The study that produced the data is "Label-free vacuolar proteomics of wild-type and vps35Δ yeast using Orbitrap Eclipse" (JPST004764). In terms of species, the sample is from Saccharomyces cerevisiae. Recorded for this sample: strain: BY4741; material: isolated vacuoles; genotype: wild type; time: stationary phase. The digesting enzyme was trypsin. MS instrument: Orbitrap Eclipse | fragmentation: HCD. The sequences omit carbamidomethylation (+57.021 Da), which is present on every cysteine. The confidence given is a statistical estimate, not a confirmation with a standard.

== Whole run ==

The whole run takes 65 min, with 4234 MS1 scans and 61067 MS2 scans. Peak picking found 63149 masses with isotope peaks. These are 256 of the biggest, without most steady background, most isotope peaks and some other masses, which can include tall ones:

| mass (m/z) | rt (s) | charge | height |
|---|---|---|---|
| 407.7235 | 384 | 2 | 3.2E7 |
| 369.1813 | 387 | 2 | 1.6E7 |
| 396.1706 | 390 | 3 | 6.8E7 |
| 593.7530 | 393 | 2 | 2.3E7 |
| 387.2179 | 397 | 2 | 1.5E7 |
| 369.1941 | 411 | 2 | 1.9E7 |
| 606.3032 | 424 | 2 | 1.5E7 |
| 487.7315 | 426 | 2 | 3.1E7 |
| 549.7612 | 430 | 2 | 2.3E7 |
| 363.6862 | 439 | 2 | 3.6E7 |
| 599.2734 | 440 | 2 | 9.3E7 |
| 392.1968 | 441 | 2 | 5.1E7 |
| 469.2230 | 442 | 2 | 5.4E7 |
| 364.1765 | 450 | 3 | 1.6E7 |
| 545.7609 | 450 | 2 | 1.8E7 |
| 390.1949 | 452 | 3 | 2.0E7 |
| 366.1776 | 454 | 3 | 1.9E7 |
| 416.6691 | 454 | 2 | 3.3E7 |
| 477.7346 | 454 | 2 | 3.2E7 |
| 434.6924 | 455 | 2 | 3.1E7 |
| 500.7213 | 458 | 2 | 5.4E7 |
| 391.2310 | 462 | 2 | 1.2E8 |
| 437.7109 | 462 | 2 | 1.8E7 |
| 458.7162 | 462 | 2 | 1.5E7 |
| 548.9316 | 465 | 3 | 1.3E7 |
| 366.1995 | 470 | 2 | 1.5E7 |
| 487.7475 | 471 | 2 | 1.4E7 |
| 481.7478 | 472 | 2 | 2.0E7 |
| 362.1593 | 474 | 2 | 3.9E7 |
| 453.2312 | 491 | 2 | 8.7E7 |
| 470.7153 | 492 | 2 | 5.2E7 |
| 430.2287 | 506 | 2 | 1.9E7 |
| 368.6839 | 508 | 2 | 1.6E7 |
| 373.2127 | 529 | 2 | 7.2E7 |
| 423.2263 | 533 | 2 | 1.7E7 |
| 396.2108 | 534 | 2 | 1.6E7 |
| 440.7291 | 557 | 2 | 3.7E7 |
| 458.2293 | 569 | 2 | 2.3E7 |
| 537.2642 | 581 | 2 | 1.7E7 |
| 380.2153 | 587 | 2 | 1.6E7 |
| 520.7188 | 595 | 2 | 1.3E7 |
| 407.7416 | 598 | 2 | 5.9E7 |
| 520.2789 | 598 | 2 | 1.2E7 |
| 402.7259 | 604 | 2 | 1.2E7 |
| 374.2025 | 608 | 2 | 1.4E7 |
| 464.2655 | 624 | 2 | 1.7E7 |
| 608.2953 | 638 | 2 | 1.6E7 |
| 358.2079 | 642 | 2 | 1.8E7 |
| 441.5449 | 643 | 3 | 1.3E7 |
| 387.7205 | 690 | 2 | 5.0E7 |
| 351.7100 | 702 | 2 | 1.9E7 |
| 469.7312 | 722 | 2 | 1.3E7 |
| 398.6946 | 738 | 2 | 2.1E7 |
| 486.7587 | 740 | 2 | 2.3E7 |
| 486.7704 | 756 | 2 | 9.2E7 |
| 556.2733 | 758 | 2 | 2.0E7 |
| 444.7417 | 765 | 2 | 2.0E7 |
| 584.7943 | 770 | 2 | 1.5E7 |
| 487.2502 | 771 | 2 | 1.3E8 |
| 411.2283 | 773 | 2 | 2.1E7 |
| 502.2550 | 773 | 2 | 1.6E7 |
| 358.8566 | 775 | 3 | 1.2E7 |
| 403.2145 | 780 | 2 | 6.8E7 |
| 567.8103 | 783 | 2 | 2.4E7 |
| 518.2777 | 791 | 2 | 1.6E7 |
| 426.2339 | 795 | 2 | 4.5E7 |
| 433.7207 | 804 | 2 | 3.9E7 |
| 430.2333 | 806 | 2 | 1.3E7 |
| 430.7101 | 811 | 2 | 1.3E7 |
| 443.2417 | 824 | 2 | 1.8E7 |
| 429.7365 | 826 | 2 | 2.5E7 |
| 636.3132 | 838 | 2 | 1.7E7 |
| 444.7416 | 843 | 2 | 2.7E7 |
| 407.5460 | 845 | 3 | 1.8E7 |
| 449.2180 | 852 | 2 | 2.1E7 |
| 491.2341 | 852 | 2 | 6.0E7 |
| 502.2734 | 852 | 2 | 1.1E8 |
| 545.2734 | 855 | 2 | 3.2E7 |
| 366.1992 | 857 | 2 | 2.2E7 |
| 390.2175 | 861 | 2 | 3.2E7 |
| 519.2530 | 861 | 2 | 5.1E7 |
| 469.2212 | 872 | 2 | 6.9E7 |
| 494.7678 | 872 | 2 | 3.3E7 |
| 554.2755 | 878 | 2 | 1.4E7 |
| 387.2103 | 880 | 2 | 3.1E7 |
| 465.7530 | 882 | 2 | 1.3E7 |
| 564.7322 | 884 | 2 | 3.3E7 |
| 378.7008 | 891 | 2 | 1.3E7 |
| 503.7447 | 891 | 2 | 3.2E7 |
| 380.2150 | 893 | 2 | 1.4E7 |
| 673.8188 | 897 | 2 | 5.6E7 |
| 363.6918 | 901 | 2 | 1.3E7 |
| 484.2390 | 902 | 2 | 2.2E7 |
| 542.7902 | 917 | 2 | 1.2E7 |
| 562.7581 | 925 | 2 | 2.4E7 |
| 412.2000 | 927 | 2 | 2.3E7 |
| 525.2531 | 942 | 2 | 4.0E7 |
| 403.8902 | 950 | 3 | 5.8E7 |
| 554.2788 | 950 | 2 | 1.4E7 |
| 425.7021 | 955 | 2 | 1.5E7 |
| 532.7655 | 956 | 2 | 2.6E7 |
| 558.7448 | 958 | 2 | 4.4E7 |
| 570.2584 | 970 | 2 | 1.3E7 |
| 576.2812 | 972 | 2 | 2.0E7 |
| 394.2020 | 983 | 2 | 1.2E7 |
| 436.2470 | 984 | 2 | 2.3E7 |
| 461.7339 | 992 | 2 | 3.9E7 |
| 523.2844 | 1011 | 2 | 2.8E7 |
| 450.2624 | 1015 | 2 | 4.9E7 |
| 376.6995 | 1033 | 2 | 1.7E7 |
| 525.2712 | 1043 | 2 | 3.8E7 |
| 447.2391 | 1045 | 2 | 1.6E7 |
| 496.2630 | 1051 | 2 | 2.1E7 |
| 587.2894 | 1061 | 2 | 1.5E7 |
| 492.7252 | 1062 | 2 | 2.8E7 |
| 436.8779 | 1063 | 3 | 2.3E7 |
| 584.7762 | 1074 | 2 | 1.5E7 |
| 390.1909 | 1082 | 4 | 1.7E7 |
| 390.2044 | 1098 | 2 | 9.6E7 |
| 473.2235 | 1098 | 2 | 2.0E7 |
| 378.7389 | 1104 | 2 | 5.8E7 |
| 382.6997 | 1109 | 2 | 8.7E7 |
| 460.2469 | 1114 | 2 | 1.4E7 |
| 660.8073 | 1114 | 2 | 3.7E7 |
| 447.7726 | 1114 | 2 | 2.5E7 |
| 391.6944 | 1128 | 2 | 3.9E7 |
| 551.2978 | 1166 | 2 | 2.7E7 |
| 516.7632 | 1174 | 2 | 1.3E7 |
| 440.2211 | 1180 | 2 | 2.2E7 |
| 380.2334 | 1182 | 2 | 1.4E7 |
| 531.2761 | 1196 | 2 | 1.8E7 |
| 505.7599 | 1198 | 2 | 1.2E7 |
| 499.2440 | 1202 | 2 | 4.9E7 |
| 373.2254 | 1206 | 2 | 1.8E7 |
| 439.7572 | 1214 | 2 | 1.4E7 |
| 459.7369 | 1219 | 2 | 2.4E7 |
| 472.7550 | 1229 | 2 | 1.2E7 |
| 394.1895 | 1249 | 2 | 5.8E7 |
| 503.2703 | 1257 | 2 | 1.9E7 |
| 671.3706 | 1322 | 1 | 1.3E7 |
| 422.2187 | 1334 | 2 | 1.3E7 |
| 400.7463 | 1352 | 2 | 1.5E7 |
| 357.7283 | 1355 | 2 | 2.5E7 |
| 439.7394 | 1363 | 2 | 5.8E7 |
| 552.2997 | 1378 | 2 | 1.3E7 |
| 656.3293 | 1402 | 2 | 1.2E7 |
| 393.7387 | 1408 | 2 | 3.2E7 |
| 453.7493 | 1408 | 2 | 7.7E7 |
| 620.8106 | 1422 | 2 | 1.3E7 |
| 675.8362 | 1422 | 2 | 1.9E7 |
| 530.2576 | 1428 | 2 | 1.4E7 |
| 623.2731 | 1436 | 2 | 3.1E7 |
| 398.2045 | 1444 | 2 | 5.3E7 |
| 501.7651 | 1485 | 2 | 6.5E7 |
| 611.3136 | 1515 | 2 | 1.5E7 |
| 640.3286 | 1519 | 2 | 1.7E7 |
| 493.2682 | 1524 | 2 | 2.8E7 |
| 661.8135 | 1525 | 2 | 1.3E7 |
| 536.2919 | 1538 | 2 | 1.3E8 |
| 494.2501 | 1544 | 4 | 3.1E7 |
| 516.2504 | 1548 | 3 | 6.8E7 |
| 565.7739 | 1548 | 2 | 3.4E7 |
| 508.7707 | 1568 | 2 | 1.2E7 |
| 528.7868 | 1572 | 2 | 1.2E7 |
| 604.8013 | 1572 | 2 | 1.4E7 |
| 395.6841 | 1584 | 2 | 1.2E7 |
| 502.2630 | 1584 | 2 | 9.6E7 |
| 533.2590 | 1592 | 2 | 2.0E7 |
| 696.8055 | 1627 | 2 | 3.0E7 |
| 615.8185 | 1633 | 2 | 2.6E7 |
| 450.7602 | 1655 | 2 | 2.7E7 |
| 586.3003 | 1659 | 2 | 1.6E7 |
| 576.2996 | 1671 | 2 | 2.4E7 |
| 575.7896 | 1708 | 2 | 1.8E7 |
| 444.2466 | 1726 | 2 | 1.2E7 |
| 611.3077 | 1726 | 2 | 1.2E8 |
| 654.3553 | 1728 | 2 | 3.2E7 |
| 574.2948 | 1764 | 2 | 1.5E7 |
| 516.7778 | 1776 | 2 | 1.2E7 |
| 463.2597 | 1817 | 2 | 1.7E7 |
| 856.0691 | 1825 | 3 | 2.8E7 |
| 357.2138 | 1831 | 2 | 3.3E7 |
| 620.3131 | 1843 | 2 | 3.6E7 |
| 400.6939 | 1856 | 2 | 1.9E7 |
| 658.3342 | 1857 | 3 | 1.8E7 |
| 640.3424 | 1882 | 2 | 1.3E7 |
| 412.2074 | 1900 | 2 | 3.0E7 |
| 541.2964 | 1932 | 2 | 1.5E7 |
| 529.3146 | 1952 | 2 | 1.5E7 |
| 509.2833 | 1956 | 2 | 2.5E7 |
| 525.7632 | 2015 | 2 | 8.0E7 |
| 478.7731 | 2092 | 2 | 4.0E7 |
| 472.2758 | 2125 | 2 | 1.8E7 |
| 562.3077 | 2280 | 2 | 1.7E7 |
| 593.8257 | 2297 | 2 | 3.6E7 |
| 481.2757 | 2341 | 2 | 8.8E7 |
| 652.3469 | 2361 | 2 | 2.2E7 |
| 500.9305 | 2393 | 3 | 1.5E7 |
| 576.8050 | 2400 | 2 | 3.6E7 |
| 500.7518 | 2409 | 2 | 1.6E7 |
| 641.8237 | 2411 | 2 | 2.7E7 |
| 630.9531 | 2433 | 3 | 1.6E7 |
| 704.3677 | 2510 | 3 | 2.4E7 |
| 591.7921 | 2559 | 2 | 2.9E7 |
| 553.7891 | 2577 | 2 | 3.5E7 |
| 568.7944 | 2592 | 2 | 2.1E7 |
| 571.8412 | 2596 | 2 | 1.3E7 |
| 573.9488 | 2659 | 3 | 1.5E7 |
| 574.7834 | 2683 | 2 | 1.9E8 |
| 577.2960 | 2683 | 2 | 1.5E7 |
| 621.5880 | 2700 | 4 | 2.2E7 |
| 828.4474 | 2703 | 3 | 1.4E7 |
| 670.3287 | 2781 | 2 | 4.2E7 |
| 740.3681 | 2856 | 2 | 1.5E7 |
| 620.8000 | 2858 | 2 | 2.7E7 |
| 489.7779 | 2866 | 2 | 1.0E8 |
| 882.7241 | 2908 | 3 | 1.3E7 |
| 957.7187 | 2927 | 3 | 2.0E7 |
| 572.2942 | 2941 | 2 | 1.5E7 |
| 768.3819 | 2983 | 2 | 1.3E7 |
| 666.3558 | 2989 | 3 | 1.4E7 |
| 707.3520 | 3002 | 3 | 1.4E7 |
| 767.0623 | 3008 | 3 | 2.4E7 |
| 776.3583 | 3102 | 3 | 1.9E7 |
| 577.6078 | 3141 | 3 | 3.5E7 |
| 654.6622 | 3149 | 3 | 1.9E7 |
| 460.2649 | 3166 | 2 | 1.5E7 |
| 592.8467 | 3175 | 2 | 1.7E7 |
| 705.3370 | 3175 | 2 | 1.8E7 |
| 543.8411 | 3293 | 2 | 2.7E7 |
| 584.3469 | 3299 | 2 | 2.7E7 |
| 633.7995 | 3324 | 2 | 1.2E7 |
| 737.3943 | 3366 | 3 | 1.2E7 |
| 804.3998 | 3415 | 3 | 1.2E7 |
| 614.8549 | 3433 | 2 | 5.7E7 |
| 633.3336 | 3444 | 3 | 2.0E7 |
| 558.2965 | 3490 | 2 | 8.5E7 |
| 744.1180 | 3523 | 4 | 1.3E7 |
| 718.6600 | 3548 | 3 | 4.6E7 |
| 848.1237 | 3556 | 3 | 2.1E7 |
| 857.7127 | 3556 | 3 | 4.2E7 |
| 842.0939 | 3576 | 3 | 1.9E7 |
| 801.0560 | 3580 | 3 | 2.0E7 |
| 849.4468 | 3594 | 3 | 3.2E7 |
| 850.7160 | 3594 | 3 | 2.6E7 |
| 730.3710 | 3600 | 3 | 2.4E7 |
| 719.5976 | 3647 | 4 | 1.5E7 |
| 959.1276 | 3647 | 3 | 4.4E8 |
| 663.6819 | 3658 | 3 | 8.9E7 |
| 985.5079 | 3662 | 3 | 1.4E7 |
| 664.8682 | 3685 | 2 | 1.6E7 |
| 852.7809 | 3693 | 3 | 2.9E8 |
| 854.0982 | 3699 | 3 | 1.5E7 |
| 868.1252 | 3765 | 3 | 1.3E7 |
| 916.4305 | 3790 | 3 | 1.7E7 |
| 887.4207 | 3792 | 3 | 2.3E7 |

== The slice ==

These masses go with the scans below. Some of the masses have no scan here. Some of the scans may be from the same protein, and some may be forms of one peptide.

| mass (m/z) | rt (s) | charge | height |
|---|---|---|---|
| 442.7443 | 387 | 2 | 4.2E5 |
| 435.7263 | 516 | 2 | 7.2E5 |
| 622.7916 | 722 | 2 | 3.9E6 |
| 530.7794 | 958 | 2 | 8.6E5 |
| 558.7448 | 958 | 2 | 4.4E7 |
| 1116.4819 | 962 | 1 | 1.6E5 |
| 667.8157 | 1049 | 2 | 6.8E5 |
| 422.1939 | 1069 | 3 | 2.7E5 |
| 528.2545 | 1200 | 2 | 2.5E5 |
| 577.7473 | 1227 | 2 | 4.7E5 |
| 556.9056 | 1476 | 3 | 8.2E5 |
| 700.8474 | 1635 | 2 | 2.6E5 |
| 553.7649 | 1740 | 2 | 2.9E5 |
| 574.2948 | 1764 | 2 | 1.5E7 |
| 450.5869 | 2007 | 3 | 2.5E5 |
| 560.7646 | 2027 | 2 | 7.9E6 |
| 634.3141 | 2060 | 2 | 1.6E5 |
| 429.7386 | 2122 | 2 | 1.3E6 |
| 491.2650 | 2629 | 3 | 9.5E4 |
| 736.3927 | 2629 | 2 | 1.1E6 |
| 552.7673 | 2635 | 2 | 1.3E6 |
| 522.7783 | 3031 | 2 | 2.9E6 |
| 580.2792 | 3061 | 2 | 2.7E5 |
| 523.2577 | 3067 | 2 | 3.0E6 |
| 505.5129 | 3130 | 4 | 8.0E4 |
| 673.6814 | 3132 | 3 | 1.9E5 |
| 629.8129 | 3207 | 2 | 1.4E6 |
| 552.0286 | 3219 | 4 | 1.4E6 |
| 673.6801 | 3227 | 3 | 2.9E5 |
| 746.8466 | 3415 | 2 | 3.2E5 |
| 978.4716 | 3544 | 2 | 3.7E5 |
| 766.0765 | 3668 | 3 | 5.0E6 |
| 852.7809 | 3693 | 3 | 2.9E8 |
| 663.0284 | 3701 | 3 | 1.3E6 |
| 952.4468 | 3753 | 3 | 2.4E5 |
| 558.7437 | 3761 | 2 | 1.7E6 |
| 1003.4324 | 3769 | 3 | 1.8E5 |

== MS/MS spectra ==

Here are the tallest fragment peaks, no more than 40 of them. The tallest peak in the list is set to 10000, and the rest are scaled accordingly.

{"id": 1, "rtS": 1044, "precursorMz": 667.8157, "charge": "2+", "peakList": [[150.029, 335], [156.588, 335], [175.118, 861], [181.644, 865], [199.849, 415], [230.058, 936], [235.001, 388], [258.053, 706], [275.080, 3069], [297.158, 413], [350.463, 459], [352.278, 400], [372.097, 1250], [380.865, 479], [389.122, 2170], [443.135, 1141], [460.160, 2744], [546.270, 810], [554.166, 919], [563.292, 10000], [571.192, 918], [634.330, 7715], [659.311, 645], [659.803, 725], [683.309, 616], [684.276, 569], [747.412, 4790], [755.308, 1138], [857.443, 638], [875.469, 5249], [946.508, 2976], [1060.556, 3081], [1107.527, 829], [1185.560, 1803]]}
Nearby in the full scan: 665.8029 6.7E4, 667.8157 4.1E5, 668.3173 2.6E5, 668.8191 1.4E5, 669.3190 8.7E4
Proposed sequence: CNNAQLAPYQR 99%
From: Carboxypeptidase Y (PRC1, P00729)
Peaks accounted for: y1 at 175.118, y4 at 563.292, y5 at 634.330, y6 at 747.412, y7 at 875.469, y8 at 946.508, y9 at 1060.556, b2 at 275.080, b3 at 389.122, b4 at 460.160, y4-NH3 at 546.270, b2-NH3 at 258.053, b3-NH3 at 372.097, b4-NH3 at 443.135, b5-NH3 at 571.192, b6-NH3 at 684.276, b7-NH3 at 755.308

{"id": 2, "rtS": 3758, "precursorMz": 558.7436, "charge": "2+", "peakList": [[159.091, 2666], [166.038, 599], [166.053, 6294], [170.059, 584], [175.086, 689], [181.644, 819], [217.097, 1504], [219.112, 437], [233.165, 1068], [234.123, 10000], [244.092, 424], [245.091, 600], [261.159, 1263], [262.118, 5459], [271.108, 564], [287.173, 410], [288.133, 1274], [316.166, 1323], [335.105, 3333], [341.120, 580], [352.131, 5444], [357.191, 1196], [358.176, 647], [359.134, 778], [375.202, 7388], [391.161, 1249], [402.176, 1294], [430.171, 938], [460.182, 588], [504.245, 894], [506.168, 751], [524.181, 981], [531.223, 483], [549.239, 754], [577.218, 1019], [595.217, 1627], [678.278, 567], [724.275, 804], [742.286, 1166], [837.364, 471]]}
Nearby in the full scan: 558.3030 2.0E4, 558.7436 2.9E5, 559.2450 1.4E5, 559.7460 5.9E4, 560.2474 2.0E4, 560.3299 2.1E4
Proposed sequence: NFLFAGDWM[+15.9949] 99%
From: Carboxypeptidase Y (PRC1, P00729)
Peaks accounted for: y1 at 166.053, y2 at 352.131, y4 at 524.181, y5 at 595.217, y6 at 742.286, b2 at 262.118, b3 at 375.202, y2-CH4SO at 288.133, y4-CH4SO at 460.182, y4-H2O at 506.168, y6-H2O at 724.275, y7-H2O at 837.364, b2-NH3 at 245.091, b3-H2O at 357.191, b3-NH3 at 358.176, a2 at 234.123, internal FA at 219.112, internal FL-CO at 233.165, internal AGD at 244.092, internal FL at 261.159, internal GDW at 359.134, internal FAGD at 391.161, internal AGDW at 430.171, immonium W at 159.091

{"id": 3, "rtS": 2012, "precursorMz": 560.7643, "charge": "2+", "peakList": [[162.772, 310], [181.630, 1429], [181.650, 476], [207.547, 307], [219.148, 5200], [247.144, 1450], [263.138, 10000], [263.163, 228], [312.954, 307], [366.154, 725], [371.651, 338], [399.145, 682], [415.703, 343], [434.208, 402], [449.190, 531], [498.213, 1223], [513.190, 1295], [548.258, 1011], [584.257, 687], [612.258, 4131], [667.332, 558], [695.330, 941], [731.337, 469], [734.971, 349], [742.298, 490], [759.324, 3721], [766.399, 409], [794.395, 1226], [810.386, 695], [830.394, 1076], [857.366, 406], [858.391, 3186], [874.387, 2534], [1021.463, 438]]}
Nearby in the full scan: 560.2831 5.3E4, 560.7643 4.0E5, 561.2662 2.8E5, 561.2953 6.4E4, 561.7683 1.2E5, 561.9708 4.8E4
Proposed sequence: VFNGGHM[+15.9949]VPF 65%
From: Carboxypeptidase Y (PRC1, P00729), if the peptide is right
Peaks accounted for: y2 at 263.138, y8 at 874.387, y9 at 1021.463, b2 at 247.144, b7 at 759.324, b8 at 858.391, y8-CH4SO at 810.386, y8-NH3 at 857.366, b7-CH4SO at 695.330, b7-NH3 at 742.298, b7-NH3²⁺ at 371.651, b8-CH4SO at 794.395, a2 at 219.148, a8 at 830.394, internal NGGH at 366.154, internal GGHM[+15.9949] at 399.145

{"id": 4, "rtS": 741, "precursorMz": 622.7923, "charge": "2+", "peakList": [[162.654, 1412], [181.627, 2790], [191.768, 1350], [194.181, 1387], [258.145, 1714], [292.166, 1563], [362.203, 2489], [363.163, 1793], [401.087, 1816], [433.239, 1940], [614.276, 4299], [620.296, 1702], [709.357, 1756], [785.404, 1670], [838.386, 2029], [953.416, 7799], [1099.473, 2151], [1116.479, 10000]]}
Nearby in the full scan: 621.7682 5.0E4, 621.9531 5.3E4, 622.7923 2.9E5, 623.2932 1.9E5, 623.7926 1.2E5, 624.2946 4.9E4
Proposed sequence: KYDEEFASQK 99%
From: Carboxypeptidase Y (PRC1, P00729)
Peaks accounted for: y3 at 362.203, y4 at 433.239, y6 at 709.357, y7 at 838.386, y8 at 953.416, y9 at 1116.479, b2 at 292.166, y2-NH3 at 258.145, y9-NH3 at 1099.473, prec-NH3²⁺ at 614.276

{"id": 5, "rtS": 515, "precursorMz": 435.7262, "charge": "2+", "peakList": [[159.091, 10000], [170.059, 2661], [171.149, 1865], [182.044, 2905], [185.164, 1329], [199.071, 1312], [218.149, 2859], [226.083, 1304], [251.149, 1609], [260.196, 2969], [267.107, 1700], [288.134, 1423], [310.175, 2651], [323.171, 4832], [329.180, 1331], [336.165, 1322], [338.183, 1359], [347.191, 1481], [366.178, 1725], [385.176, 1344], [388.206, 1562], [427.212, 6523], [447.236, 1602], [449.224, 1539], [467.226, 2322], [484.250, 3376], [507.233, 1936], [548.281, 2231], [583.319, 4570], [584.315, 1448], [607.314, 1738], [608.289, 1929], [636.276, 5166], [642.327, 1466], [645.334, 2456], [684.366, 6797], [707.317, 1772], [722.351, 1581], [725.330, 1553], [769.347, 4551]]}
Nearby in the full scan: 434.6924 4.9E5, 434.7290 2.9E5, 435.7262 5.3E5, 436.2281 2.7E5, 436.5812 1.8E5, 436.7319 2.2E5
Proposed sequence: WTVHEAK 99%
From: Translation machinery-associated protein 10 (TMA10, Q06177)
Peaks accounted for: y2 at 218.149, y3 at 347.191, y4 at 484.250, y5 at 583.319, y6 at 684.366, b2 at 288.134, y3-H2O at 329.180, y4-NH3 at 467.226, prec-NH3²⁺ at 427.212, internal TVH at 338.183, internal VHE at 366.178, immonium W at 159.091

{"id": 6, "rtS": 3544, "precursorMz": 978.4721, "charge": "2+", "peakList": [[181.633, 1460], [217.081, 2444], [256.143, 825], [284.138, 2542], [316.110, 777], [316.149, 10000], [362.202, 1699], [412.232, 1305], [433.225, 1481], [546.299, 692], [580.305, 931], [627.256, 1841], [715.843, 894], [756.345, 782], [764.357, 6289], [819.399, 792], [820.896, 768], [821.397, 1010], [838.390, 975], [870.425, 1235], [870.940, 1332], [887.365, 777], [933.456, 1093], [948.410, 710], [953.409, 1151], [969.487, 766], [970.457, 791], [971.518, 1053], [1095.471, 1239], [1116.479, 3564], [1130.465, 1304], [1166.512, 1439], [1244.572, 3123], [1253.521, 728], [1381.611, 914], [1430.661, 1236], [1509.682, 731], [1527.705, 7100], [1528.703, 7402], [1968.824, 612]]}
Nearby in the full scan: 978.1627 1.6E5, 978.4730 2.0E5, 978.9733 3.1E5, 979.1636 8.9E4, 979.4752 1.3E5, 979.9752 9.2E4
Compared with scan 4, the neutral mass is about 711.36 Da heavier. Recurring here: that scan's y3, y7, y8 and y9.
Proposed sequence: TDVLPWKYDEEFASQK 99%
From: Carboxypeptidase Y (PRC1, P00729)
Peaks accounted for: y3 at 362.202, y5 at 580.305, y7 at 838.390, y8 at 953.409, y9 at 1116.479, y10 at 1244.572, y11 at 1430.661, y12 at 1527.705, y12²⁺ at 764.357, y13²⁺ at 820.896, y14²⁺ at 870.425, b2 at 217.081, b3 at 316.149, y12-H2O at 1509.682, internal PW-CO at 256.143, internal PW at 284.138, internal PWK at 412.232, y13²⁺ iso1 at 821.397, y12 iso1 at 1528.703

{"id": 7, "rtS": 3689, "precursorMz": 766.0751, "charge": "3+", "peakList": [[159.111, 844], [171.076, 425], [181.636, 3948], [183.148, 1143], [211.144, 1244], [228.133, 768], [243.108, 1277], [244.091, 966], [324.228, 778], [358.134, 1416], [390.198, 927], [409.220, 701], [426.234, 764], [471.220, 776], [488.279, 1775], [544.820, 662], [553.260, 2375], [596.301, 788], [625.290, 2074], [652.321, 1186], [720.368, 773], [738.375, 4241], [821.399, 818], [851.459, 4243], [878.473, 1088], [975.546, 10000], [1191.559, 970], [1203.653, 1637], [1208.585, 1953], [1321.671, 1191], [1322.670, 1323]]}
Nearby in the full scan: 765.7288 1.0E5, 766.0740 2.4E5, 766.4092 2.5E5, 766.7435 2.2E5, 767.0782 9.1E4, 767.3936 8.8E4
Proposed sequence: HTAVTDLLNQDLPILVYAGDK 99%
From: Carboxypeptidase Y (PRC1, P00729)
Peaks accounted for: y4 at 390.198, y5 at 553.260, y6 at 652.321, y9 at 975.546, y9²⁺ at 488.279, y10²⁺ at 544.820, y11 at 1203.653, b4 at 409.220, b6 at 625.290, b7 at 738.375, b8 at 851.459, b8²⁺ at 426.234, b11 at 1208.585, b12 at 1321.671, b7-H2O at 720.368, b11-NH3 at 1191.559, internal LP-CO at 183.148, internal LP at 211.144, internal LN at 228.133, internal NQ at 243.108, internal QD at 244.091, internal LPI at 324.228, internal NQD at 358.134, internal LNQD at 471.220, b12 iso1 at 1322.670

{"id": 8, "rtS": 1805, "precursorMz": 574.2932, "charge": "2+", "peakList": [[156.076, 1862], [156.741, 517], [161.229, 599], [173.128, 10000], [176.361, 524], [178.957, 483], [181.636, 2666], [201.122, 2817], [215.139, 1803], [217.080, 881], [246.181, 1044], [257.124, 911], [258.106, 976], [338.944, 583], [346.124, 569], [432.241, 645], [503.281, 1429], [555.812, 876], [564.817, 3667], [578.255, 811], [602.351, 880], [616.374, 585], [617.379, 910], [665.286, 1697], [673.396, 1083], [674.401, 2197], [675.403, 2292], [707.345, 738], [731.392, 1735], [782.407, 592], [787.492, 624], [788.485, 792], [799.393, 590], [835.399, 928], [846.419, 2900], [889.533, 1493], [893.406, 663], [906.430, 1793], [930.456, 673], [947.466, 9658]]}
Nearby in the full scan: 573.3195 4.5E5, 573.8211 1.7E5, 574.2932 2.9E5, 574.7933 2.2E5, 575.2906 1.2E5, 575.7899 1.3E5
Proposed sequence: SITDEVAGEVK 99%
From: Carboxypeptidase Y (PRC1, P00729)
Peaks accounted for: y2 at 246.181, y4 at 432.241, y5 at 503.281, y6 at 602.351, y7 at 731.392, y8 at 846.419, y9 at 947.466, b2 at 201.122, a2 at 173.128, internal IT at 215.139, internal TD at 217.080, internal AGE at 258.106, internal TDE at 346.124

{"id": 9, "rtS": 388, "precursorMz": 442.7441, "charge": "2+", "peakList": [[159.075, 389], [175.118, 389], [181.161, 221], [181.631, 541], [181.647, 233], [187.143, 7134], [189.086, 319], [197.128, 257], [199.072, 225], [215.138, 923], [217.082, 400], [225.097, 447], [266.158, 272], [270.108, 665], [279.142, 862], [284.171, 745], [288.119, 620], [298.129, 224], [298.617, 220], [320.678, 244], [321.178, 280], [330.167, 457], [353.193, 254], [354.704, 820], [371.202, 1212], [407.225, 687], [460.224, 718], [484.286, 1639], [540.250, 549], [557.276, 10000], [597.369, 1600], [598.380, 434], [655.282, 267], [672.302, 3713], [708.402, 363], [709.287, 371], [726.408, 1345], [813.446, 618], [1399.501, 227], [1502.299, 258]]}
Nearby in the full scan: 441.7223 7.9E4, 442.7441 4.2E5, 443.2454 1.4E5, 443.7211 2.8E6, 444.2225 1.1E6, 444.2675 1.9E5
Proposed sequence: ASEILSHK 99%
From: Carboxypeptidase Y (PRC1, P00729)
Peaks accounted for: y2 at 284.171, y3 at 371.202, y4 at 484.286, y5 at 597.369, y6 at 726.408, y7 at 813.446, y7²⁺ at 407.225, b2 at 159.075, b3 at 288.119, y2-H2O at 266.158, y3-H2O at 353.193, y6-H2O at 708.402, y6-H2O²⁺ at 354.704, b3-H2O at 270.108, internal SEI at 330.167

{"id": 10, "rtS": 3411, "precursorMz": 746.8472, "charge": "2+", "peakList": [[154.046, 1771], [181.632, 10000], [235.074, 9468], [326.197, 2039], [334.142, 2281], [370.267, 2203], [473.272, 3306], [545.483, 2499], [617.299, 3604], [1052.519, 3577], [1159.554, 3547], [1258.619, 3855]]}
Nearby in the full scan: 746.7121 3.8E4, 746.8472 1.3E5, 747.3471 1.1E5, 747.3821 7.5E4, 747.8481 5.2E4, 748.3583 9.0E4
Proposed sequence: SM[+15.9949]VNEWIHGGFSL 85%
From: Carboxypeptidase Y (PRC1, P00729)
Peaks accounted for: y6 at 617.299, y10 at 1159.554, y11 at 1258.619, b2 at 235.074, b3 at 334.142

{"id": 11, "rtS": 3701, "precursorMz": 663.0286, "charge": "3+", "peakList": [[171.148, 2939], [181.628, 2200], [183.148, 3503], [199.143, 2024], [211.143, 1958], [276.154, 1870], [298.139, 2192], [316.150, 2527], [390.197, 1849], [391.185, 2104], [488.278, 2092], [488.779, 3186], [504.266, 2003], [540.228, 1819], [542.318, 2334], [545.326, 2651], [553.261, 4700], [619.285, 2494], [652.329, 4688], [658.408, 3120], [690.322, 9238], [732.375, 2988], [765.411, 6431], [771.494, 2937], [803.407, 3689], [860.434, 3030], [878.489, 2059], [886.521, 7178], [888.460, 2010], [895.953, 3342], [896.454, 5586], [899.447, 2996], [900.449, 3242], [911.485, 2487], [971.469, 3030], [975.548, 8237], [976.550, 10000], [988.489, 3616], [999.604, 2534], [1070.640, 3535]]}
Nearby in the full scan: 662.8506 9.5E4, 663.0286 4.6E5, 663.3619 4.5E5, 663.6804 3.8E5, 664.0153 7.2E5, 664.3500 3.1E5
Compared with scan 7, this peptide measures about 309.14 Da lighter. Recurring here: that scan's y4, y5, y6, y9 and y9²⁺. Shifted by that mass: that scan's b6 to 316.150 (b3 here), b8 to 542.318 (b5 here), b11 to 899.447 (b8 here).
Proposed sequence: VTDLLNQDLPILVYAGDK 99%
From: Carboxypeptidase Y (PRC1, P00729)
Peaks accounted for: y4 at 390.197, y5 at 553.261, y6 at 652.329, y7 at 765.411, y8 at 878.489, y9 at 975.548, y9²⁺ at 488.278, b3 at 316.150, b5 at 542.318, b8 at 899.447, b3-H2O at 298.139, b8 iso1 at 900.449, y9 iso1 at 976.550

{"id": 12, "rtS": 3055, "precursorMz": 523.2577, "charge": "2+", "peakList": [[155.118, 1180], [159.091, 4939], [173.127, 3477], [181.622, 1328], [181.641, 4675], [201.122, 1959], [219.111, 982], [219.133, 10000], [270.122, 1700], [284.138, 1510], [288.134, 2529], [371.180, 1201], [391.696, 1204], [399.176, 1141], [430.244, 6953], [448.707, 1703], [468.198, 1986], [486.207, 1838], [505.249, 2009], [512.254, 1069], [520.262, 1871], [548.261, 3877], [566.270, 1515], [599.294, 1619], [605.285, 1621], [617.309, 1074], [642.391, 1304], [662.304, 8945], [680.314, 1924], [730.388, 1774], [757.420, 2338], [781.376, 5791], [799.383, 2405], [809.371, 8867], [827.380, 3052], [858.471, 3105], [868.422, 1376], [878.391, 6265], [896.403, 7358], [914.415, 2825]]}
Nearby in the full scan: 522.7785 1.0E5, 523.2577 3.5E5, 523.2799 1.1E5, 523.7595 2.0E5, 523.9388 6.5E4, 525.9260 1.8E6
Proposed sequence: EWIHGGFSL 99%
From: Carboxypeptidase Y (PRC1, P00729)
Peaks accounted for: y2 at 219.133, y6 at 617.309, y7 at 730.388, b4 at 566.270, b6 at 680.314, b7 at 827.380, b8 at 914.415, y2-H2O at 201.122, y6-H2O at 599.294, b4-H2O at 548.261, b5-H2O at 605.285, b6-H2O at 662.304, b7-H2O at 809.371, b8-H2O at 896.403, b8-H2O²⁺ at 448.707, a2 at 288.134, a7 at 799.383, internal HGGF at 399.176, immonium W at 159.091

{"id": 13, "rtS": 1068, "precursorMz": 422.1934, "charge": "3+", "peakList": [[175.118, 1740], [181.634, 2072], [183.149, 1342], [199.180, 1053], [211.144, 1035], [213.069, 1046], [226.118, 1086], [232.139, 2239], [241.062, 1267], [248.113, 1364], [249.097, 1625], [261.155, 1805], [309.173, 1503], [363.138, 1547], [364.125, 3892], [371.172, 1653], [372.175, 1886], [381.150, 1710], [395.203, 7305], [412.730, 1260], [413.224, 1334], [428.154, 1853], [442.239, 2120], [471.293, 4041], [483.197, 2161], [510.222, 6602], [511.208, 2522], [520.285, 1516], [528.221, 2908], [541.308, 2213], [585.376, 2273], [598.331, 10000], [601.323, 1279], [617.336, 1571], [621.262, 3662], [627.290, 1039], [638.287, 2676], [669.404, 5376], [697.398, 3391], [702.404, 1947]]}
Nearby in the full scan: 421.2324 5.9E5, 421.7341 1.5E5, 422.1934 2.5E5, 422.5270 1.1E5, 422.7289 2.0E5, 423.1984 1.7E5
Proposed sequence: QHDFVQDYGR 99%
From: Alpha-1,2-mannosyltransferase MNN2 (MNN2, P38069)
Peaks accounted for: y1 at 175.118, y2 at 232.139, y3 at 395.203, y4 at 510.222, y5 at 638.287, b3 at 381.150, b4 at 528.221, b5 at 627.290, y5-NH3 at 621.262, b2-H2O at 248.113, b2-NH3 at 249.097, b3-H2O at 363.138, b3-NH3 at 364.125

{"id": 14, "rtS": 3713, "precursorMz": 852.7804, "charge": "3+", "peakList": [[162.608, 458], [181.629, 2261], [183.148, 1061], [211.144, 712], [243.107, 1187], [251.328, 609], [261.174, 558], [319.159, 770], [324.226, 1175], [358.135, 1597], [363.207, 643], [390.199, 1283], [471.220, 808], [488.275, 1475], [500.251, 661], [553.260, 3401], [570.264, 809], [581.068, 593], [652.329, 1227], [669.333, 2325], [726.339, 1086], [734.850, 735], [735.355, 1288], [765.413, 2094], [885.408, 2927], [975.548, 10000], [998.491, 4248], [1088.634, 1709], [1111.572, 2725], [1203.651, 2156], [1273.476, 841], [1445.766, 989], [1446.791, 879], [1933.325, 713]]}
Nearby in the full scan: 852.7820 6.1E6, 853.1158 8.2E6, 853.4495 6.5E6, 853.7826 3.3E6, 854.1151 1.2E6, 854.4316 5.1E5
Against scan 7, the neutral mass is about 260.12 Da heavier. Shared peaks include scan 7's y4, y5, y6, y9, y9²⁺ and y11. Shifted by that mass: scan 7's b4 to 669.333 (b6 here), b6 to 885.408 (b8 here), b7 to 998.491 (b9 here), b8 to 1111.572 (b10 here).
Proposed sequence: PYHTAVTDLLNQDLPILVYAGDK 99%
From: Carboxypeptidase Y (PRC1, P00729)
Peaks accounted for: y3 at 319.159, y4 at 390.199, y5 at 553.260, y6 at 652.329, y7 at 765.413, y9 at 975.548, y9²⁺ at 488.275, y10 at 1088.634, y11 at 1203.651, y13 at 1445.766, b5 at 570.264, b6 at 669.333, b8 at 885.408, b9 at 998.491, b10 at 1111.572, b13²⁺ at 734.850, b13-NH3²⁺ at 726.339, internal LP-CO at 183.148, internal LP at 211.144, internal NQ at 243.107, internal LPI at 324.226, internal NQD at 358.135, internal LNQD at 471.220, b13²⁺ iso1 at 735.355

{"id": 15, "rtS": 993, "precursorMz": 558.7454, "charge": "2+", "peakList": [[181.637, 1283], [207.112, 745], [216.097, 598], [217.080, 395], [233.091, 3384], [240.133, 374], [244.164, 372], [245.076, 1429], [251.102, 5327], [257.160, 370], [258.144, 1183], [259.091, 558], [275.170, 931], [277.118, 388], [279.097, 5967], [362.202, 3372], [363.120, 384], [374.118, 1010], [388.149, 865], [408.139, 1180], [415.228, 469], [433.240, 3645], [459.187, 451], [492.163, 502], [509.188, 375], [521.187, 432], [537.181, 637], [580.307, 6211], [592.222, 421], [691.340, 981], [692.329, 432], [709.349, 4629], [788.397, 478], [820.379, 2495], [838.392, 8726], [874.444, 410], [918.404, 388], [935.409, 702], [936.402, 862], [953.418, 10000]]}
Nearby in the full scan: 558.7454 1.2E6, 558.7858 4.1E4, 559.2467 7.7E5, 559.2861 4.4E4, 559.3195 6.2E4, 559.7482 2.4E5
Relative to scan 4, this peptide measures about 128.09 Da lighter. Shared peaks include that scan's y3, y4, y6, y7 and y8.
Proposed sequence: YDEEFASQK 99%
From: Carboxypeptidase Y (PRC1, P00729)
Peaks accounted for: y2 at 275.170, y3 at 362.202, y4 at 433.240, y5 at 580.307, y6 at 709.349, y7 at 838.392, y8 at 953.418, b2 at 279.097, b3 at 408.139, b4 at 537.181, y2-H2O at 257.160, y2-NH3 at 258.144, y4-H2O at 415.228, y6-H2O at 691.340, y6-NH3 at 692.329, y7-H2O at 820.379, y8-H2O at 935.409, a2 at 251.102, a4 at 509.188, internal SQ at 216.097, internal DE-CO at 217.080, internal DE at 245.076, internal EE at 259.091, internal EF at 277.118, internal DEE at 374.118, internal DEEF at 521.187

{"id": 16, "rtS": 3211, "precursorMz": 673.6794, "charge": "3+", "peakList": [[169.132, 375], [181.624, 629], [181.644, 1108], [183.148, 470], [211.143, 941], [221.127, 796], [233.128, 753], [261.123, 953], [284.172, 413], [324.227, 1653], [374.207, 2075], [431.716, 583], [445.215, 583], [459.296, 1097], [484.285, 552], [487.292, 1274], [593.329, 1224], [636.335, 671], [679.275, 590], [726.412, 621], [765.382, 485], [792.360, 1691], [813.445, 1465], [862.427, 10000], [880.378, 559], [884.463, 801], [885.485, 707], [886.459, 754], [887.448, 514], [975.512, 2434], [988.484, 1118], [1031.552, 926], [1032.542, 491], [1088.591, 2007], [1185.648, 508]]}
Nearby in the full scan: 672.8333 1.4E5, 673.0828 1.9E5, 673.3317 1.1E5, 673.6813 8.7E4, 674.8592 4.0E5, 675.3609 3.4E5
Against scan 9, this peptide measures about 1134.54 Da heavier. The peaks in common include that scan's y2, y4, y6 and y7.
Proposed sequence: SYAGHYIPVFASEILSHK 90%
From: Carboxypeptidase Y (PRC1, P00729)
Peaks accounted for: y2 at 284.172, y4 at 484.285, y6 at 726.412, y7 at 813.445, y9 at 1031.552, b6 at 679.275, b7 at 792.360, b8²⁺ at 445.215, b9 at 988.484

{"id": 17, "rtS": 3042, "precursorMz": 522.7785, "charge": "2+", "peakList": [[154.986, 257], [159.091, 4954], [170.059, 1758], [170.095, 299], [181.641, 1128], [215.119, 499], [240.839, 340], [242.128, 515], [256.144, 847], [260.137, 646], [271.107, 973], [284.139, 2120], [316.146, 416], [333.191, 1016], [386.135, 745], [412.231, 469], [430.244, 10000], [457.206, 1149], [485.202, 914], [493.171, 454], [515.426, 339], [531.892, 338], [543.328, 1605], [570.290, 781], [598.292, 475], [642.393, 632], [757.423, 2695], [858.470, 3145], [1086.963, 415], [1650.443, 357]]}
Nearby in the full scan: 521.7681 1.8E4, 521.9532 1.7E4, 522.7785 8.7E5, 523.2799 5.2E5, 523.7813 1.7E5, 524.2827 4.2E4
Proposed sequence: WTDVLPWK 99%
From: Carboxypeptidase Y (PRC1, P00729)
Peaks accounted for: y2 at 333.191, y3 at 430.244, y4 at 543.328, y5 at 642.393, y6 at 757.423, y7 at 858.470, y3-H2O at 412.231, a2 at 260.137, internal PW-CO at 256.144, internal PW at 284.139, immonium W at 159.091

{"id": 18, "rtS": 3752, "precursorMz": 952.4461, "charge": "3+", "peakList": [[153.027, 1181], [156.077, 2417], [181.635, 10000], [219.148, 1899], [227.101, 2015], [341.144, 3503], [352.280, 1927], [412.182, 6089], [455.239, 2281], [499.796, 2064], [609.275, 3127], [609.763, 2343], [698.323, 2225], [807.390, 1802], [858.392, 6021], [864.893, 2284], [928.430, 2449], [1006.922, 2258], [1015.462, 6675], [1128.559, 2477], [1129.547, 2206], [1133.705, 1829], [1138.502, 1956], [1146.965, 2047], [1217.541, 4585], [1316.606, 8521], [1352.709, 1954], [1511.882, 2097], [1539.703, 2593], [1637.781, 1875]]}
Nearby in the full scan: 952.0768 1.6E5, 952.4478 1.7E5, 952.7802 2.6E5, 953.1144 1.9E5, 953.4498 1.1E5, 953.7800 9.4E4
Proposed sequence: VFNGGHM[+15.9949]VPFDVPENALSMVNEWIH 90%
From: Carboxypeptidase Y (PRC1, P00729)
Peaks accounted for: y1 at 156.077, y3 at 455.239, y5 at 698.323, y7 at 928.430, y8 at 1015.462, y9 at 1128.559, y13 at 1539.703, b8 at 858.392, b11 at 1217.541, b11²⁺ at 609.275, b12 at 1316.606, a2 at 219.148, internal PE at 227.101, internal PEN at 341.144, internal PENA at 412.182

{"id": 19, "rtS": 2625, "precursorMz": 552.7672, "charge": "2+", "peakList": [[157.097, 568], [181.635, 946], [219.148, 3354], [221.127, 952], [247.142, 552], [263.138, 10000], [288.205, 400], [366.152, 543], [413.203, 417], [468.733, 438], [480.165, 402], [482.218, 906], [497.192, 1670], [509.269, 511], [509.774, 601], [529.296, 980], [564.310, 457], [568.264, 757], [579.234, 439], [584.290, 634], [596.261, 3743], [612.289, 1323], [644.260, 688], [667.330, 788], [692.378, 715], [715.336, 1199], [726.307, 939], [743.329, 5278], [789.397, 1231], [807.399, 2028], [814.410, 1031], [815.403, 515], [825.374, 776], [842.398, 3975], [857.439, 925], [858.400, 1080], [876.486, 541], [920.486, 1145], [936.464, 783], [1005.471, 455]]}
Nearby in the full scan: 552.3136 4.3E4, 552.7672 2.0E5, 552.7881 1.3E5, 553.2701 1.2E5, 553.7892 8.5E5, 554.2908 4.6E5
Proposed sequence: VFNGGHMVPF 99%
From: Carboxypeptidase Y (PRC1, P00729)
Peaks accounted for: y2 at 263.138, y8 at 858.400, y9 at 1005.471, b2 at 247.142, b6 at 612.289, b7 at 743.329, b8 at 842.398, b7-NH3 at 726.307, b8-NH3 at 825.374, a2 at 219.148, a6 at 584.290, a7 at 715.336, internal NGGH at 366.152

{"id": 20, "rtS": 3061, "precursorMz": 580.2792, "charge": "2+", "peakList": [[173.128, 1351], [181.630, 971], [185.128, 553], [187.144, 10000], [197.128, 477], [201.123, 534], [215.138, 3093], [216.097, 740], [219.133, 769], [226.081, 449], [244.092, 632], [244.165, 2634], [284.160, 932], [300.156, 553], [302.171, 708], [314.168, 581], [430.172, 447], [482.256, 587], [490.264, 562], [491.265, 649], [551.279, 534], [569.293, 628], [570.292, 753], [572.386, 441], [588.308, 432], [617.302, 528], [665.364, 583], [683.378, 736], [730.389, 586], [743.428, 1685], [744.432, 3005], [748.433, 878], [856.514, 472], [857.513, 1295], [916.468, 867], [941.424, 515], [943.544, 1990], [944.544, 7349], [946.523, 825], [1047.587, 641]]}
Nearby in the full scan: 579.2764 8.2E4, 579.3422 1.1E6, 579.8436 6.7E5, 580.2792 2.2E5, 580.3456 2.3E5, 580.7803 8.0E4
Compared with scan 12, this peptide measures about 114.04 Da heavier. Shared peaks include scan 12's y2, y6 and y7. Shifted by that mass: that scan's b7 to 941.424 (b8 here).
Proposed sequence: NEWIHGGFSL 80%
From: Carboxypeptidase Y (PRC1, P00729), if the peptide is right
Peaks accounted for: y2 at 219.133, y6 at 617.302, y7 at 730.389, y8 at 916.468, b2 at 244.092, b3 at 430.172, b8 at 941.424, y2-H2O at 201.123, b2-H2O at 226.081, a2 at 216.097

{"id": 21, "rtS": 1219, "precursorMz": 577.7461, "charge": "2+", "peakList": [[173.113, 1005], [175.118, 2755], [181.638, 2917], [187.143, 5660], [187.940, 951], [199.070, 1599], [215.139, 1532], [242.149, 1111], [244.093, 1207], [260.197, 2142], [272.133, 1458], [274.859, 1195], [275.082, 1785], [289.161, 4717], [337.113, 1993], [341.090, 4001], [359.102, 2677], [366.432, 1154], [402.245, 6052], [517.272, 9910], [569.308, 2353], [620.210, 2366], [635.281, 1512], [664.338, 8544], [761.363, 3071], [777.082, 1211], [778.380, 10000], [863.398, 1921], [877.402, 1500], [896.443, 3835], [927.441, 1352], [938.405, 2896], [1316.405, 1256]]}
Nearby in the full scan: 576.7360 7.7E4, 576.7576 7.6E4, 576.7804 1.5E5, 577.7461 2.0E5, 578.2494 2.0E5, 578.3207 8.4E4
Proposed sequence: ESCNFDINR 99%
From: Carboxypeptidase Y (PRC1, P00729)
Peaks accounted for: y1 at 175.118, y2 at 289.161, y3 at 402.245, y4 at 517.272, y5 at 664.338, y6 at 778.380, y7 at 938.405, y2-NH3 at 272.133, y6-NH3 at 761.363, b2-H2O at 199.070, b3-H2O at 359.102, b5-H2O at 620.210, internal CN at 275.082

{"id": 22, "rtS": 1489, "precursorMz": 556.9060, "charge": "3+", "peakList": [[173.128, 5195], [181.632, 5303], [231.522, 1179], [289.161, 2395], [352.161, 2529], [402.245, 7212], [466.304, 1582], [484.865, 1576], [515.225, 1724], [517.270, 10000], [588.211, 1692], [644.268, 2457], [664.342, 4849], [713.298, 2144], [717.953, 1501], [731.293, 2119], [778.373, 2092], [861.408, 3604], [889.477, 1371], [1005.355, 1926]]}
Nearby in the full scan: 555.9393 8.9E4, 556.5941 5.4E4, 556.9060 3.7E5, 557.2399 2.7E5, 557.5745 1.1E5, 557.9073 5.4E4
Compared with scan 21, this peptide measures about 514.22 Da heavier. Recurring here: scan 21's y2, y3, y4, y5 and y6.
Proposed sequence: VDHYESCNFDINR 99%
From: Carboxypeptidase Y (PRC1, P00729)
Peaks accounted for: y2 at 289.161, y3 at 402.245, y4 at 517.270, y5 at 664.342, y6 at 778.373, b3 at 352.161, b4 at 515.225, b5 at 644.268, b6 at 731.293, b8 at 1005.355, b6-H2O at 713.298

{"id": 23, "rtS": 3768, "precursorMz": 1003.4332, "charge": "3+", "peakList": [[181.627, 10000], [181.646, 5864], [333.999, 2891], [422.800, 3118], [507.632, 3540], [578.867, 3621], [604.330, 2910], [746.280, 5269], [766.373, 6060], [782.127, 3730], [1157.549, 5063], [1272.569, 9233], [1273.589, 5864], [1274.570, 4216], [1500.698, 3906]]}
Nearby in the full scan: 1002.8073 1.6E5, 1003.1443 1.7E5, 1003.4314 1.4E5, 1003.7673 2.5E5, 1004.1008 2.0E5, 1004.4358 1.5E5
Proposed sequence: DCEGGNLCYPTLQDIDDYLNQDYVK 60%
From: Carboxypeptidase Y (PRC1, P00729), if the peptide is right
Peaks accounted for: y6 at 766.373, y9 at 1157.549, y10 at 1272.569, y12 at 1500.698, b7 at 746.280

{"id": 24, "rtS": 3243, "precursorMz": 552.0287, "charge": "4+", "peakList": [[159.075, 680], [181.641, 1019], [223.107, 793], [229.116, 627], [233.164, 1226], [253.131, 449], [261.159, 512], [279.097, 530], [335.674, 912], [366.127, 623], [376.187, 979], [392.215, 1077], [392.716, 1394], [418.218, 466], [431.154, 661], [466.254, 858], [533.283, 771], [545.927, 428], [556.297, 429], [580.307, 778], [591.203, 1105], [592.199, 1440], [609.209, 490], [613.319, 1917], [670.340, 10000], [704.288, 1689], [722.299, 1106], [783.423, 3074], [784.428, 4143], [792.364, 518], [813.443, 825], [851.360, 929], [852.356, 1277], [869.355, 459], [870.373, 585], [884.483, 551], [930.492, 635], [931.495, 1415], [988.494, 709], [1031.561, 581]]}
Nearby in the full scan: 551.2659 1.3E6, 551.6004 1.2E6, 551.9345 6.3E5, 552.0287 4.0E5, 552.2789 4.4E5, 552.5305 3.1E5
Proposed sequence: GESYAGHYIPVFASEILSHK 60%
From: Carboxypeptidase Y (PRC1, P00729), if the peptide is right
Peaks accounted for: y7 at 813.443, y8 at 884.483, y9 at 1031.561, a2 at 159.075

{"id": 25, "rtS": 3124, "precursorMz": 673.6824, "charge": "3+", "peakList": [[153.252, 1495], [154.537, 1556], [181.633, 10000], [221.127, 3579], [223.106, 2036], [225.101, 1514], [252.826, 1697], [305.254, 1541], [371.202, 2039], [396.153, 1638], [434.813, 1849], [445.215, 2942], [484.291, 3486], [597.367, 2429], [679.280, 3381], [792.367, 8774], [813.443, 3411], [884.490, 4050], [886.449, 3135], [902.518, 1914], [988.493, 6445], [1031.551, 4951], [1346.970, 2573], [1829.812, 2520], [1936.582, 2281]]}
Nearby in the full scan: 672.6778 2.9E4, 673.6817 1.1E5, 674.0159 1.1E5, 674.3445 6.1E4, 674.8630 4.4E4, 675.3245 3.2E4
Same precursor as scan 16. Recurring here: that scan's b6, b7, b8²⁺, b9, y4, y7 and y9.
Proposed sequence: SYAGHYIPVFASEILSHK 99%
From: Carboxypeptidase Y (PRC1, P00729)
Peaks accounted for: y3 at 371.202, y4 at 484.291, y5 at 597.367, y7 at 813.443, y8 at 884.490, y9 at 1031.551, b6 at 679.280, b7 at 792.367, b8²⁺ at 445.215, b9 at 988.493, a2 at 223.106

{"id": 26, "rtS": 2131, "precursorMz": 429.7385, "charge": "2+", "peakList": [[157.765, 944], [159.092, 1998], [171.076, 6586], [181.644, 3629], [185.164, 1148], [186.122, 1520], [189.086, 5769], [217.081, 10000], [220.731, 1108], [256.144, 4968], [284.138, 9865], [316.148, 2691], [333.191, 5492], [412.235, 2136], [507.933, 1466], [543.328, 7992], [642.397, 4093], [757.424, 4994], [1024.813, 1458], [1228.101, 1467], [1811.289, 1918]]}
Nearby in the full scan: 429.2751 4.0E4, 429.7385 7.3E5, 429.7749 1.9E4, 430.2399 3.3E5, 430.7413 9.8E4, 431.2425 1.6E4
Relative to scan 17, the neutral mass is about 186.08 Da lighter. Recurring here: that scan's y2, y4, y5 and y6.
Proposed sequence: TDVLPWK 98%
From: Carboxypeptidase Y (PRC1, P00729)
Peaks accounted for: y2 at 333.191, y4 at 543.328, y5 at 642.397, y6 at 757.424, b2 at 217.081, b3 at 316.148, y3-H2O at 412.235, a2 at 189.086, internal PW-CO at 256.144, internal PW at 284.138, immonium W at 159.092

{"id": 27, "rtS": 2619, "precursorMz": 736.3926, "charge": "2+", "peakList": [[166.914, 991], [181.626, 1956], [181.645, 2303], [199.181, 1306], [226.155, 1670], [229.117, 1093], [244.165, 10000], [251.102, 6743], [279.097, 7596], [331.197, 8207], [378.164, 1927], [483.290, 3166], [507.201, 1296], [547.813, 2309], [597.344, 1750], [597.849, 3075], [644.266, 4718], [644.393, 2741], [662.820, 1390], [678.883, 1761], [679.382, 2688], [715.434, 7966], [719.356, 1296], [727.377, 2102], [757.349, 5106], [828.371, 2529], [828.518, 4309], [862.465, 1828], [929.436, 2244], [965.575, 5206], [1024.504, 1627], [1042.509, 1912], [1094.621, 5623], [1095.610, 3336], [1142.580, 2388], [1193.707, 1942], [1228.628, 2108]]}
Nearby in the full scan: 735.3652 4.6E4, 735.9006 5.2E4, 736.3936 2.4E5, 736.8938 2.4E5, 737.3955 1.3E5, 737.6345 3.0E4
Proposed sequence: DYVEHIATLVSPK 99%
From: Alpha-1,2-mannosyltransferase MNN2 (MNN2, P38069)
Peaks accounted for: y2 at 244.165, y3 at 331.197, y6 at 644.393, y7 at 715.434, y8 at 828.518, y9 at 965.575, y9²⁺ at 483.290, y10 at 1094.621, y10²⁺ at 547.813, y11²⁺ at 597.344, y12²⁺ at 678.883, b2 at 279.097, b3 at 378.164, b4 at 507.201, b5 at 644.266, b6 at 757.349, b8 at 929.436, b9 at 1042.509, b11 at 1228.628, y2-H2O at 226.155, b9-H2O at 1024.504, a2 at 251.102, prec-H2O²⁺ at 727.377, internal VE at 229.117, y12²⁺ iso1 at 679.382

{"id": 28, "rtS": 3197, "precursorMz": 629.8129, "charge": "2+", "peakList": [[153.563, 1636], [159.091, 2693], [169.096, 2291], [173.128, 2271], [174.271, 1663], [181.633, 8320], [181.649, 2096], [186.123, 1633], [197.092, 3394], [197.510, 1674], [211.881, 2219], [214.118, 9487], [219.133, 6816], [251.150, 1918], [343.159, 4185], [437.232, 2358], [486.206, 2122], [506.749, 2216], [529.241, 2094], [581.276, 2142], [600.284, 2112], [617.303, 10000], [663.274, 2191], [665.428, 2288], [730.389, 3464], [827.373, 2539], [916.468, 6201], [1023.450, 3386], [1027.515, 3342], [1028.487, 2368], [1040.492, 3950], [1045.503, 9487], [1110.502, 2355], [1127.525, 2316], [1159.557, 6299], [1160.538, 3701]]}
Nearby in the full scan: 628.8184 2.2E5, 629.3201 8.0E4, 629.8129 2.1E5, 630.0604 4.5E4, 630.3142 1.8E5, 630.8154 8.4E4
Against scan 12, this peptide measures about 213.11 Da heavier. Recurring here: that scan's y2, y6 and y7. Shifted by that mass: that scan's b7 to 1040.492 (b9 here), b8 to 1127.525 (b10 here).
Proposed sequence: VNEWIHGGFSL 99%
From: Carboxypeptidase Y (PRC1, P00729)
Peaks accounted for: y2 at 219.133, y6 at 617.303, y7 at 730.389, y8 at 916.468, y9 at 1045.503, y10 at 1159.557, b2 at 214.118, b3 at 343.159, b4 at 529.241, b9 at 1040.492, b10 at 1127.525, y9-H2O at 1027.515, b2-NH3 at 197.092, b9-NH3 at 1023.450, b10-NH3 at 1110.502, a2 at 186.123, internal IH at 251.150, internal WIH at 437.232, immonium W at 159.091

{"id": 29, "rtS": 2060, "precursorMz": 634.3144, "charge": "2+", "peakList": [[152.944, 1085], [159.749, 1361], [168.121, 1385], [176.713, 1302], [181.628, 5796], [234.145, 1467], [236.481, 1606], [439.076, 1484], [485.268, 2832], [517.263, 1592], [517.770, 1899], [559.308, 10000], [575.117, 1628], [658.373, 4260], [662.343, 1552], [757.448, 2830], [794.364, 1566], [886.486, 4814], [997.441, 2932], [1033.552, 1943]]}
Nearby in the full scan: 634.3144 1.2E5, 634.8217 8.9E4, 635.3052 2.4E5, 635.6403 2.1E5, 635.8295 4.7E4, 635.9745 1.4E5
Proposed sequence: FSM[+15.9949]EVVPDISK 99%
From: NADPH-dependent methylglyoxal reductase GRE2 (GRE2, Q12068)
Peaks accounted for: y2 at 234.145, y5 at 559.308, y6 at 658.373, y7 at 757.448, y8 at 886.486, y9²⁺ at 517.263, y9-CH4SO²⁺ at 485.268, y9²⁺ iso1 at 517.770

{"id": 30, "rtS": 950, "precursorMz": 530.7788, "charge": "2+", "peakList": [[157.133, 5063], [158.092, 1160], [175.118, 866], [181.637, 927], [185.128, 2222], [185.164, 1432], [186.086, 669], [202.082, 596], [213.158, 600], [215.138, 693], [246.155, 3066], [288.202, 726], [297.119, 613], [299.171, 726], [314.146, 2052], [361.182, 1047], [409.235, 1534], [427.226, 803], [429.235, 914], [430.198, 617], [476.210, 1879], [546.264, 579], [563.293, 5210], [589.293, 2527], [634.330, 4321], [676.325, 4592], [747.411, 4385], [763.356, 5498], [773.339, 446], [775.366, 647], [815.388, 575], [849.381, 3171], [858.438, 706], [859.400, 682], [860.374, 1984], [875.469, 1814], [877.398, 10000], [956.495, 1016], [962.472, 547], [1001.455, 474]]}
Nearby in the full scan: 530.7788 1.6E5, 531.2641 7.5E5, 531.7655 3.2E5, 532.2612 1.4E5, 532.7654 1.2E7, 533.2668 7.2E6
Compared with scan 1, the neutral mass is about 274.07 Da lighter. Shared peaks include scan 1's y1, y4, y5, y6 and y7. Shifted by that mass: that scan's b4 to 186.086 (b2 here).
Proposed sequence: NAQLAPYQR 99%
From: Carboxypeptidase Y (PRC1, P00729)
Peaks accounted for: y1 at 175.118, y4 at 563.293, y5 at 634.330, y6 at 747.411, y7 at 875.469, b2 at 186.086, b3 at 314.146, b4 at 427.226, y4-NH3 at 546.264, y7-NH3 at 858.438, b3-NH3 at 297.119, a2 at 158.092

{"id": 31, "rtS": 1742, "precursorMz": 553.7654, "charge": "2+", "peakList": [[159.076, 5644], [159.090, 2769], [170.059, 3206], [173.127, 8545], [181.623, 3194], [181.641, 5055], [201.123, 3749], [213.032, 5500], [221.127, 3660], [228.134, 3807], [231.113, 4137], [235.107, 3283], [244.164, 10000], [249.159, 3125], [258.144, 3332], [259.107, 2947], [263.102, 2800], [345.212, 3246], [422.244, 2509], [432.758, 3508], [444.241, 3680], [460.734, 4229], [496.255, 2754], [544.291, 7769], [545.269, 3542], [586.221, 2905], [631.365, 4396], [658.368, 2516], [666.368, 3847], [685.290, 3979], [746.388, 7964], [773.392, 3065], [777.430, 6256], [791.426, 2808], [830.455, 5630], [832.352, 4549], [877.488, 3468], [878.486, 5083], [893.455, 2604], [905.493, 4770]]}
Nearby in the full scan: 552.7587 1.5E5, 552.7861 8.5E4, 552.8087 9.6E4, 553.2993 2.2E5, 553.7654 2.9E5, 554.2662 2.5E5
Proposed sequence: DAFDHVFQK 99%
From: NADPH-dependent methylglyoxal reductase GRE2 (GRE2, Q12068)
Peaks accounted for: y3 at 422.244, y5 at 658.368, y6 at 773.392, y7²⁺ at 460.734, y8²⁺ at 496.255, b5 at 586.221, b6 at 685.290, b7 at 832.352, y2-NH3 at 258.144, a2 at 159.076

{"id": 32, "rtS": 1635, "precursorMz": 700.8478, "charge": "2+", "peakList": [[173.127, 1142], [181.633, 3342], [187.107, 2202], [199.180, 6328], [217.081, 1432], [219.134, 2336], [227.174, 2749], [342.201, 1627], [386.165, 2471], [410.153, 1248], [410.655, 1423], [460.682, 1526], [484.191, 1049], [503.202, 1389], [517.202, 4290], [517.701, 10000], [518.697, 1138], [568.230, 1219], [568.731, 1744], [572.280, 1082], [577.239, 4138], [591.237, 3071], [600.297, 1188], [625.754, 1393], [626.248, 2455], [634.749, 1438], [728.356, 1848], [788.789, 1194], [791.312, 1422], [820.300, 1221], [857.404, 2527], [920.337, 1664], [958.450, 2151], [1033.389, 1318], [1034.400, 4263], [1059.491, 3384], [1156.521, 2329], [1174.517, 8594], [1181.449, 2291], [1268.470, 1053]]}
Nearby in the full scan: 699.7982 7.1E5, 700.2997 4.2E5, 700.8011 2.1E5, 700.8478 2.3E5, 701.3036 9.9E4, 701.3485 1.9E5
Proposed sequence: no reliable match

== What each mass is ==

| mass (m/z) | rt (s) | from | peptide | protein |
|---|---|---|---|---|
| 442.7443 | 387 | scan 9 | ASEILSHK | PRC1 |
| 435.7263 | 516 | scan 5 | WTVHEAK | TMA10 |
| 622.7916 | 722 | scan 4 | KYDEEFASQK | PRC1 |
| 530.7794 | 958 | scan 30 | NAQLAPYQR | PRC1 |
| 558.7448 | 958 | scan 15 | YDEEFASQK | PRC1 |
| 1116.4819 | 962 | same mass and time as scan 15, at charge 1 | YDEEFASQK | PRC1 |
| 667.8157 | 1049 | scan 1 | CNNAQLAPYQR | PRC1 |
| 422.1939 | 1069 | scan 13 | QHDFVQDYGR | MNN2 |
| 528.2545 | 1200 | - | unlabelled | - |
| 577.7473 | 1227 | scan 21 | ESCNFDINR | PRC1 |
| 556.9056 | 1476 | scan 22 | VDHYESCNFDINR | PRC1 |
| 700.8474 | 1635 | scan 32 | unlabelled | - |
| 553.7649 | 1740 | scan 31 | DAFDHVFQK | GRE2 |
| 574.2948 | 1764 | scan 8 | SITDEVAGEVK | PRC1 |
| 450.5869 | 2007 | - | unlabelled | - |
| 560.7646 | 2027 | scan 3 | VFNGGHM[+15.9949]VPF (uncertain) | PRC1, if the peptide is right |
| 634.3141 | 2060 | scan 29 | FSM[+15.9949]EVVPDISK | GRE2 |
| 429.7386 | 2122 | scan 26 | TDVLPWK | PRC1 |
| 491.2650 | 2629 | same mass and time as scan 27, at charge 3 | DYVEHIATLVSPK | MNN2 |
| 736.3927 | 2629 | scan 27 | DYVEHIATLVSPK | MNN2 |
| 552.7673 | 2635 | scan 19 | VFNGGHMVPF | PRC1 |
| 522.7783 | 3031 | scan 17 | WTDVLPWK | PRC1 |
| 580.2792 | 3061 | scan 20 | NEWIHGGFSL (uncertain) | PRC1, if the peptide is right |
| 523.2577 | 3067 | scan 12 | EWIHGGFSL | PRC1 |
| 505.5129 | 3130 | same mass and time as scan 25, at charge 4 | SYAGHYIPVFASEILSHK | PRC1 |
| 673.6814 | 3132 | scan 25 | SYAGHYIPVFASEILSHK | PRC1 |
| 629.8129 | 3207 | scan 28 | VNEWIHGGFSL | PRC1 |
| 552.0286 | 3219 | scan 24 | GESYAGHYIPVFASEILSHK (uncertain) | PRC1, if the peptide is right |
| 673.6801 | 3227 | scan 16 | SYAGHYIPVFASEILSHK | PRC1 |
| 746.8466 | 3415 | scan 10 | SM[+15.9949]VNEWIHGGFSL | PRC1 |
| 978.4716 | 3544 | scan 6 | TDVLPWKYDEEFASQK | PRC1 |
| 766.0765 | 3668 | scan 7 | HTAVTDLLNQDLPILVYAGDK | PRC1 |
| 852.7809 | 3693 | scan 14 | PYHTAVTDLLNQDLPILVYAGDK | PRC1 |
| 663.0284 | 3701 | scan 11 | VTDLLNQDLPILVYAGDK | PRC1 |
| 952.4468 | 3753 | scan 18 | VFNGGHM[+15.9949]VPFDVPENALSMVNEWIH | PRC1 |
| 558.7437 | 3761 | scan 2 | NFLFAGDWM[+15.9949] | PRC1 |
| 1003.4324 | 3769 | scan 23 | DCEGGNLCYPTLQDIDDYLNQDYVK (uncertain) | PRC1, if the peptide is right |

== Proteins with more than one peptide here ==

- Scans 1, 2, 4, 6, 7, 8, 9, 10, 11, 12, 14, 15, 16, 17, 18, 19, 21, 22, 25, 26, 28 and 30: 21 peptides of Carboxypeptidase Y (PRC1, P00729). These scans cover residues 257-274, 351-361, 403-424, 426-448, 460-476, 483-493 and 503-532 of its 532 residues. Scans 3, 20, 23 and 24 may belong here too.
- Scans 13 and 27: 2 peptides of Alpha-1,2-mannosyltransferase MNN2 (MNN2, P38069). These scans cover residues 153-165 and 438-447 of its 597 residues.
- Scans 29 and 31: 2 peptides of NADPH-dependent methylglyoxal reductase GRE2 (GRE2, Q12068). These scans cover residues 50-60 and 62-70 of its 342 residues.